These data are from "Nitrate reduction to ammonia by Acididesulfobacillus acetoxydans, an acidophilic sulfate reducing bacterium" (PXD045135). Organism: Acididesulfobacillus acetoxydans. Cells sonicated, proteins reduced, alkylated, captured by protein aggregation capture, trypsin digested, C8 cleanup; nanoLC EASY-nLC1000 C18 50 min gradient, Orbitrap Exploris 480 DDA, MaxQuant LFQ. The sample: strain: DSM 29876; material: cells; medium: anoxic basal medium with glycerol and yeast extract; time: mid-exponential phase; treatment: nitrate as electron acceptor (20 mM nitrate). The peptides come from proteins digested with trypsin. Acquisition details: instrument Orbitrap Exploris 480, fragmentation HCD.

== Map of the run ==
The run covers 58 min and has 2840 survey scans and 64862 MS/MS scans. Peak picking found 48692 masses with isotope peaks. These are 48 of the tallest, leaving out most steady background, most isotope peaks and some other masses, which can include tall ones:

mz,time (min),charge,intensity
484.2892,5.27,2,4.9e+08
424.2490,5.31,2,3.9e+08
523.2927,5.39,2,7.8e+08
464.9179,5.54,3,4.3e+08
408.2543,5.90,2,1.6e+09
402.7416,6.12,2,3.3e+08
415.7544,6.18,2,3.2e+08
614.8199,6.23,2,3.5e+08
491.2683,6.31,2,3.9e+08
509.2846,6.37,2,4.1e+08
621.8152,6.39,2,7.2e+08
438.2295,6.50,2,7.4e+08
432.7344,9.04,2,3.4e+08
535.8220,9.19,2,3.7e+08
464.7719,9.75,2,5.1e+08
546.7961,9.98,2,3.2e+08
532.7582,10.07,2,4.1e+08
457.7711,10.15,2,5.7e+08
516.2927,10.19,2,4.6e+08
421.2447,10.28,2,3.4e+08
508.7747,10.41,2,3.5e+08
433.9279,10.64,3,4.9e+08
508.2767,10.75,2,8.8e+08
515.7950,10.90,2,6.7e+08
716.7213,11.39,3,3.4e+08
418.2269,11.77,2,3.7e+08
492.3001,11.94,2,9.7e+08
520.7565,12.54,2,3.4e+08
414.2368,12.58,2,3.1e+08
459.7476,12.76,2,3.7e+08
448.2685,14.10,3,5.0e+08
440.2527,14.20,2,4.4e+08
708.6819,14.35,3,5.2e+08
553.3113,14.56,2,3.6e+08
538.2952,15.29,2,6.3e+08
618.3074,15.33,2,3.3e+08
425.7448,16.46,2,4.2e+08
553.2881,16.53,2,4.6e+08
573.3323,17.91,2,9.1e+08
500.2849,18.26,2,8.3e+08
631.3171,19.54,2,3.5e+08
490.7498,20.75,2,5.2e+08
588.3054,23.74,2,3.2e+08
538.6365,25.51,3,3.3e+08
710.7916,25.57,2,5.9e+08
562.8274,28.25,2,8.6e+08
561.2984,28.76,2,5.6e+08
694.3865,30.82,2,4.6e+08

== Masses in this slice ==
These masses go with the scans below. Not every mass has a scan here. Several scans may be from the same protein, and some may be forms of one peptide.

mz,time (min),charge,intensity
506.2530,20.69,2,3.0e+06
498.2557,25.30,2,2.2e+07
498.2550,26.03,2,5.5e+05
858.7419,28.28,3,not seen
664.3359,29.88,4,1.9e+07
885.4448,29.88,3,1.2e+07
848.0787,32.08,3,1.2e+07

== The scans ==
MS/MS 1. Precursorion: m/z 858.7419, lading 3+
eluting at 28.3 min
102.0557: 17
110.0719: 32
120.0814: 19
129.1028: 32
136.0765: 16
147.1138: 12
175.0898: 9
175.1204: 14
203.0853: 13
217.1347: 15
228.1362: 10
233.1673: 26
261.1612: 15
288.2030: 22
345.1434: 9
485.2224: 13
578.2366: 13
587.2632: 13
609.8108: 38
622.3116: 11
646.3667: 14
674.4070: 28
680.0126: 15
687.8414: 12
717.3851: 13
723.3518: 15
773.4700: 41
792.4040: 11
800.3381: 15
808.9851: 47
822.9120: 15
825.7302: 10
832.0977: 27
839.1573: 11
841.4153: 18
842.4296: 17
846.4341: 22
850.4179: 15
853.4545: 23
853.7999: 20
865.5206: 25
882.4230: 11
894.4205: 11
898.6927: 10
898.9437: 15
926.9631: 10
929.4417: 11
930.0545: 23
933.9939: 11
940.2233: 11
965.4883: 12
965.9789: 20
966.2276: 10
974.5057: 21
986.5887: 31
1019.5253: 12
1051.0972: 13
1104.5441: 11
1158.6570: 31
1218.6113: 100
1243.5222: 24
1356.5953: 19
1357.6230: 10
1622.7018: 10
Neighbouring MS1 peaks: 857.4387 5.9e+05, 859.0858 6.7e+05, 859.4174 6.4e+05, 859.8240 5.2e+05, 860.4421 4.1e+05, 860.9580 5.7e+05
Best match: M[Oxidation]VHTPW[Dioxidation]NEEAIPFQEAAEIGTR, 30%; MVH[Oxidation]TPW[Dioxidation]NEEAIPFQEAAEIGTR, 10%
Source protein: Stage IV sporulation protein A (DEACI_2607, A0A8S0Y3G1), if the peptide is right
Peak assignments (best match):
* 175.1204 = y(1)
* 717.3851 = y(7)
* 846.4341 = y(8)
* 974.5057 = y(9)
* 1218.6113 = y(11)
* 609.8108 = y(11)^2
* 485.2224 = b(4)
* 800.3381 = b(6)
* 1243.5222 = b(10)
* 1356.5953 = b(11)
* 1104.5441 = y(10)-17
* 102.0557 = Imm-E
* 110.0719 = Imm-H
* 120.0814 = Imm-F

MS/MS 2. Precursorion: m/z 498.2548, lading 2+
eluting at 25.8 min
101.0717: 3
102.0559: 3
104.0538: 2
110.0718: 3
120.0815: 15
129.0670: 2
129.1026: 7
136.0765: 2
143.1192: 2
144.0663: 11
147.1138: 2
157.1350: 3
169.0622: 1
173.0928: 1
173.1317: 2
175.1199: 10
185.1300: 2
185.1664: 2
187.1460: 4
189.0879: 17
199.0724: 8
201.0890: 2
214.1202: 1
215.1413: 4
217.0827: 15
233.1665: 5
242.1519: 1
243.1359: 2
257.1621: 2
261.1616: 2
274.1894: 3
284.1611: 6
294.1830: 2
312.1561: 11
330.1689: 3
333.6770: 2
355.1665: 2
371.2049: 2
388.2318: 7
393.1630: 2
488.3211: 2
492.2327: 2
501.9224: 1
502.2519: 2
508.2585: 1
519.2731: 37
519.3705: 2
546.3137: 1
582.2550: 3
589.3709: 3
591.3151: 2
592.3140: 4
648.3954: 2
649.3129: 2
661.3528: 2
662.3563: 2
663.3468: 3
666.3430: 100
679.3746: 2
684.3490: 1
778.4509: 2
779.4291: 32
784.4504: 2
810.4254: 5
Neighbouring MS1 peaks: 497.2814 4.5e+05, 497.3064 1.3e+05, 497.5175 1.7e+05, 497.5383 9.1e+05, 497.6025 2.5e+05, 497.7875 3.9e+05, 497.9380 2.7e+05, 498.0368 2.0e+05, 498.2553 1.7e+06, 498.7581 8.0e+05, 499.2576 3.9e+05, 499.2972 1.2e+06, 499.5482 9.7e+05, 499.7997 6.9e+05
Best match: DTIFMNVR, 99%
Source protein: Stage IV sporulation protein A (DEACI_2607, A0A8S0Y3G1)
Peak assignments:
* 175.1199 = y(1)
* 274.1894 = y(2)
* 388.2318 = y(3)
* 519.2731 = y(4)
* 666.3430 = y(5)
* 333.6770 = y(5)^2
* 779.4291 = y(6)
* 217.0827 = b(2)
* 330.1689 = b(3)
* 257.1621 = y(2)-17
* 371.2049 = y(3)-17
* 502.2519 = y(4)-17
* 649.3129 = y(5)-17
* 199.0724 = b(2)-18
* 312.1561 = b(3)-18
* 189.0879 = a(2)
* 187.1460 = int. TI-28
* 214.1202 = int. NV
* 215.1413 = int. TI
* 233.1665 = int. IF-28
* 261.1616 = int. IF
* 393.1630 = int. FMN
* 492.2327 = int. FMNV
* 104.0538 = Imm-M
* 120.0815 = Imm-F

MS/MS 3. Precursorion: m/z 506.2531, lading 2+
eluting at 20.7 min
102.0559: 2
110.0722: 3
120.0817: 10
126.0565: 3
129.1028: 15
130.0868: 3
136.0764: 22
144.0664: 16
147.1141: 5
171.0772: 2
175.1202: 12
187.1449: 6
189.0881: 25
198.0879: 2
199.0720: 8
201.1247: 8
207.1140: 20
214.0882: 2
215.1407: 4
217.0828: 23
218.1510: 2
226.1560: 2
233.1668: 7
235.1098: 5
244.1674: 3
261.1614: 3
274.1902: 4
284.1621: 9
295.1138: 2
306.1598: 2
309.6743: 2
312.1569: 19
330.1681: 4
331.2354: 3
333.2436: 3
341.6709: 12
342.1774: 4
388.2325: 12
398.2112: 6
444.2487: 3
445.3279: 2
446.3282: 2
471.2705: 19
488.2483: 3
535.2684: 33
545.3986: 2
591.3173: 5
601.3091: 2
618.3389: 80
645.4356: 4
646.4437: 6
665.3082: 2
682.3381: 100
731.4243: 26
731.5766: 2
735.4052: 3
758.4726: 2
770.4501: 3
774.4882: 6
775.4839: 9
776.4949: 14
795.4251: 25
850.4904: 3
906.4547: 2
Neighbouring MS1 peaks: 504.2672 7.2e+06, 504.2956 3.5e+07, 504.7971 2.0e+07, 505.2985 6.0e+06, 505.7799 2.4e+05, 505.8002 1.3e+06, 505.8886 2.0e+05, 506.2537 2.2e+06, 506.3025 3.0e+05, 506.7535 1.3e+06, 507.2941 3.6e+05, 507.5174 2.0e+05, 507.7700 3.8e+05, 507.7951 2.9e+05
Against scan 2, the neutral mass is about 16.00 Da heavier. Shared peaks include scan 2's b(2), b(3), y(1), y(2) and y(3). Shifted by that mass, divided by the ion's charge: scan 2's y(4) to 535.2684, y(5) to 682.3381, y(5)^2 to 341.6709, y(6) to 795.4251.
Best match: DTIFM[Oxidation]NVR, 99%
Source protein: Stage IV sporulation protein A (DEACI_2607, A0A8S0Y3G1)
Peak assignments:
* 175.1202 = y(1)
* 274.1902 = y(2)
* 388.2325 = y(3)
* 535.2684 = y(4)
* 682.3381 = y(5)
* 341.6709 = y(5)^2
* 795.4251 = y(6)
* 398.2112 = y(6)^2
* 217.0828 = b(2)
* 330.1681 = b(3)
* 471.2705 = y(4)-64
* 618.3389 = y(5)-64
* 665.3082 = y(5)-17
* 309.6743 = y(5)-64^2
* 731.4243 = y(6)-64
* 199.0720 = b(2)-18
* 312.1569 = b(3)-18
* 189.0881 = a(2)
* 187.1449 = int. TI-28
* 215.1407 = int. TI
* 233.1668 = int. IF-28
* 261.1614 = int. IF
* 295.1138 = int. FM[Oxidation]
* 120.0817 = Imm-F

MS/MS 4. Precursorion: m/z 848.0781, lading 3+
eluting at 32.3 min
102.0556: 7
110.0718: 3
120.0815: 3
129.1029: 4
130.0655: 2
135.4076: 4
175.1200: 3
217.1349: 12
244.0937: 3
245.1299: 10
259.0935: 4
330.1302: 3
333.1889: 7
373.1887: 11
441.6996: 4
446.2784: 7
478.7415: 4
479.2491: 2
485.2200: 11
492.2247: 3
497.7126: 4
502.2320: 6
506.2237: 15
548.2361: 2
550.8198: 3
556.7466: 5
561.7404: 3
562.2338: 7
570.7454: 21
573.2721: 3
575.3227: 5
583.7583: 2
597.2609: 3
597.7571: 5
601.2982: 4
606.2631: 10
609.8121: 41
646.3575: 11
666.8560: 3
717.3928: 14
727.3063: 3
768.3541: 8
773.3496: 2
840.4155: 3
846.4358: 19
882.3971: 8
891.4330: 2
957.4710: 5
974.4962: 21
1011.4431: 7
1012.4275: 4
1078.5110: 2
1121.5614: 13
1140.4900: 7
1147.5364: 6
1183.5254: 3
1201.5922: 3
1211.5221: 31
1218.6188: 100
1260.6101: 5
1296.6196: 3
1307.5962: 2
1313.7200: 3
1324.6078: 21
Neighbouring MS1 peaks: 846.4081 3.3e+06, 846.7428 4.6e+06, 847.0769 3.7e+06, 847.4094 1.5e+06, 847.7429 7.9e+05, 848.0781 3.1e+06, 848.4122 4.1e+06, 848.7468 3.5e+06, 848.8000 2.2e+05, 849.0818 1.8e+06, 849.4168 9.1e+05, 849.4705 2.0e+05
Best match: M[Oxidation]VHTPWNEEAIPFQEAAEIGTR, 99%
Source protein: Stage IV sporulation protein A (DEACI_2607, A0A8S0Y3G1)
Peak assignments:
* 175.1200 = y(1)
* 333.1889 = y(3)
* 446.2784 = y(4)
* 575.3227 = y(5)
* 646.3575 = y(6)
* 717.3928 = y(7)
* 846.4358 = y(8)
* 974.4962 = y(9)
* 1121.5614 = y(10)
* 1218.6188 = y(11)
* 609.8121 = y(11)^2
* 485.2200 = b(4)
* 768.3541 = b(6)
* 882.3971 = b(7)
* 441.6996 = b(7)^2
* 1011.4431 = b(8)
* 506.2237 = b(8)^2
* 1140.4900 = b(9)
* 570.7454 = b(9)^2
* 1211.5221 = b(10)
* 606.2631 = b(10)^2
* 1324.6078 = b(11)
* 957.4710 = y(9)-17
* 478.7415 = y(9)-18^2
* 1201.5922 = y(11)-17
* 601.2982 = y(11)-17^2
* 497.7126 = b(8)-17^2
* 561.7404 = b(9)-18^2
* 562.2338 = b(9)-17^2
* 597.2609 = b(10)-18^2
* 597.7571 = b(10)-17^2
* 1260.6101 = b(11)-64
* 1183.5254 = a(10)
* 1296.6196 = a(11)
* 217.1349 = int. PF-28
* 244.0937 = int. NE
* 245.1299 = int. PF
* 259.0935 = int. EE
* 330.1302 = int. EEA
* 373.1887 = int. PFQ
* 502.2320 = int. PFQE
* 573.2721 = int. PFQEA
* 727.3063 = int. PWNEEA
* 102.0556 = Imm-E
* 110.0718 = Imm-H
* 120.0815 = Imm-F

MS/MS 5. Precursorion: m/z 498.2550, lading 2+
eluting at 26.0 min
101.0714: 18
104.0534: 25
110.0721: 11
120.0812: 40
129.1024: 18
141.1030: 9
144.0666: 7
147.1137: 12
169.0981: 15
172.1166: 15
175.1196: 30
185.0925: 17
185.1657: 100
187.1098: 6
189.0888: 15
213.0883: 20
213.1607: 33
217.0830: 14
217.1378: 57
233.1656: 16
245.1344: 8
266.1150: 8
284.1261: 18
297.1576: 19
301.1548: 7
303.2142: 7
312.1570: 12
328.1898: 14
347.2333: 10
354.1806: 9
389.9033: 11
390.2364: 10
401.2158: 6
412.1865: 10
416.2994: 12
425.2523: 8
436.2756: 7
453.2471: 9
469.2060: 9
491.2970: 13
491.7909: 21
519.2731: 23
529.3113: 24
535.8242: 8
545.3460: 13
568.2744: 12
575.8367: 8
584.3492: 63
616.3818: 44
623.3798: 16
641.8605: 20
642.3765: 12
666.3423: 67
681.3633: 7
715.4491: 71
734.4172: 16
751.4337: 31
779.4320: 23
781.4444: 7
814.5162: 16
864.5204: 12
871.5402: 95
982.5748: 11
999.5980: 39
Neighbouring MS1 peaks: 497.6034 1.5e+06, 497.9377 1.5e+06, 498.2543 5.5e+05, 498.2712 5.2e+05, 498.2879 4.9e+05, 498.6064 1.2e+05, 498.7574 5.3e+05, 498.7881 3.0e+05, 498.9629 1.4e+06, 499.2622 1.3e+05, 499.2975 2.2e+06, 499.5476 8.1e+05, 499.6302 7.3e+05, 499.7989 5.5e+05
Same precursor as scan 2 and at about the same time. Recurring here: that scan's b(2), y(1), y(4), y(5) and y(6).
Best match: DTIFMNVR, 99%
Source protein: Stage IV sporulation protein A (DEACI_2607, A0A8S0Y3G1)
Peak assignments:
* 175.1196 = y(1)
* 519.2731 = y(4)
* 666.3423 = y(5)
* 779.4320 = y(6)
* 217.0830 = b(2)
* 312.1570 = b(3)-18
* 189.0888 = a(2)
* 104.0534 = Imm-M
* 120.0812 = Imm-F
Likely also present: LVDPAQGVVAELKR, 3+, precursor 498.96. Ions: b(2) 213.1607, y(2) 303.2142, b(3) 328.1898, y(3) 416.2994, y(4) 545.3460, y(5) 616.3818, b(7) 681.3633, y(6) 715.4491, y(7) 814.5162, y(8) 871.5402, y(9) 999.5980

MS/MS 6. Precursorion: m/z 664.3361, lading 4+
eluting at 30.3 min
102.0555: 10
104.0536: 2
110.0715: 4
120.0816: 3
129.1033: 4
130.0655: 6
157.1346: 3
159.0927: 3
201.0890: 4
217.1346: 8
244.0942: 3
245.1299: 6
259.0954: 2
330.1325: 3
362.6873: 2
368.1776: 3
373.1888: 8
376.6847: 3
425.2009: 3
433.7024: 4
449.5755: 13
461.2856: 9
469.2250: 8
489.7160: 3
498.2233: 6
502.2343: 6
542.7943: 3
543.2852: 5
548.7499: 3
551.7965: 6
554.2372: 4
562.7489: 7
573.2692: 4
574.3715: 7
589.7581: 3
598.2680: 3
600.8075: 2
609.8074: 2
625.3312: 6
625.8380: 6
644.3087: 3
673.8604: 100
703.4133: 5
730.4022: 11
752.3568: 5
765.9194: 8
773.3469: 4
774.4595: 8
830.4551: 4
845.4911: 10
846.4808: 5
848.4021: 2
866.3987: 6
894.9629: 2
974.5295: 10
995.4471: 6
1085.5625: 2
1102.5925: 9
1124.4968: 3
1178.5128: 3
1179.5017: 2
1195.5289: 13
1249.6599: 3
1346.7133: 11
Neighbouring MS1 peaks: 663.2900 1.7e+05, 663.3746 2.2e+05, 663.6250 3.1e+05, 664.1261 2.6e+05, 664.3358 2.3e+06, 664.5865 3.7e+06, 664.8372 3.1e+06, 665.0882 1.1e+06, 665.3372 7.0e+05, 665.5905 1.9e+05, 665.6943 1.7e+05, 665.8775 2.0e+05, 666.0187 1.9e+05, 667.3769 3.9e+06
Best match: MVHTPWNEEAIPFQEAAEIGTRK, 99%
Source protein: Stage IV sporulation protein A (DEACI_2607, A0A8S0Y3G1)
Peak assignments:
* 461.2856 = y(4)
* 574.3715 = y(5)
* 703.4133 = y(6)
* 774.4595 = y(7)
* 845.4911 = y(8)
* 974.5295 = y(9)
* 1102.5925 = y(10)
* 551.7965 = y(10)^2
* 1249.6599 = y(11)
* 625.3312 = y(11)^2
* 1346.7133 = y(12)
* 673.8604 = y(12)^2
* 449.5755 = y(12)^3
* 730.4022 = y(13)^2
* 765.9194 = y(14)^2
* 830.4551 = y(15)^2
* 894.9629 = y(16)^2
* 368.1776 = b(3)
* 469.2250 = b(4)
* 752.3568 = b(6)
* 376.6847 = b(6)^2
* 866.3987 = b(7)
* 433.7024 = b(7)^2
* 995.4471 = b(8)
* 498.2233 = b(8)^2
* 1124.4968 = b(9)
* 562.7489 = b(9)^2
* 1195.5289 = b(10)
* 598.2680 = b(10)^2
* 129.1033 = y(1)-18
* 1085.5625 = y(10)-17
* 542.7943 = y(10)-18^2
* 543.2852 = y(10)-17^2
* 848.4021 = b(7)-18
* 489.7160 = b(8)-17^2
* 554.2372 = b(9)-17^2
* 1178.5128 = b(10)-17
* 589.7581 = b(10)-17^2
* 201.0890 = int. EA
* 217.1346 = int. PF-28
* 244.0942 = int. NE
* 245.1299 = int. PF
* 259.0954 = int. EE
* 330.1325 = int. EEA
* 373.1888 = int. PFQ
* 502.2343 = int. PFQE
* 573.2692 = int. PFQEA
* 644.3087 = int. PFQEAA
* 102.0555 = Imm-E
* 104.0536 = Imm-M
* 110.0715 = Imm-H
* 120.0816 = Imm-F
* 159.0927 = Imm-W
* 625.8380 = y(11)^2 13C

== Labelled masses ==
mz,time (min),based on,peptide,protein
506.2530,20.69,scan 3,DTIFM[Oxidation]NVR,Stage IV sporulation protein A (A0A8S0Y3G1)
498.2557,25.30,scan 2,DTIFMNVR,Stage IV sporulation protein A (A0A8S0Y3G1)
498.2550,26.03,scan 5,DTIFMNVR,Stage IV sporulation protein A (A0A8S0Y3G1)
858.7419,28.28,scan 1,M[Oxidation]VHTPW[Dioxidation]NEEAIPFQEAAEIGTR (only a guess),"Stage IV sporulation protein A (A0A8S0Y3G1), if the peptide is right"
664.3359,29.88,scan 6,MVHTPWNEEAIPFQEAAEIGTRK,Stage IV sporulation protein A (A0A8S0Y3G1)
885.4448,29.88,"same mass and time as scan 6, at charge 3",MVHTPWNEEAIPFQEAAEIGTRK,Stage IV sporulation protein A (A0A8S0Y3G1)
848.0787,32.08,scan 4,M[Oxidation]VHTPWNEEAIPFQEAAEIGTR,Stage IV sporulation protein A (A0A8S0Y3G1)

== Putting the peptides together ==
- Scans 2, 3, 4, 5 and 6: 3 peptides of Stage IV sporulation protein A (DEACI_2607, A0A8S0Y3G1). These scans cover residues 87-94 and 119-141 of its 494 residues. Scan 1 may belong here too.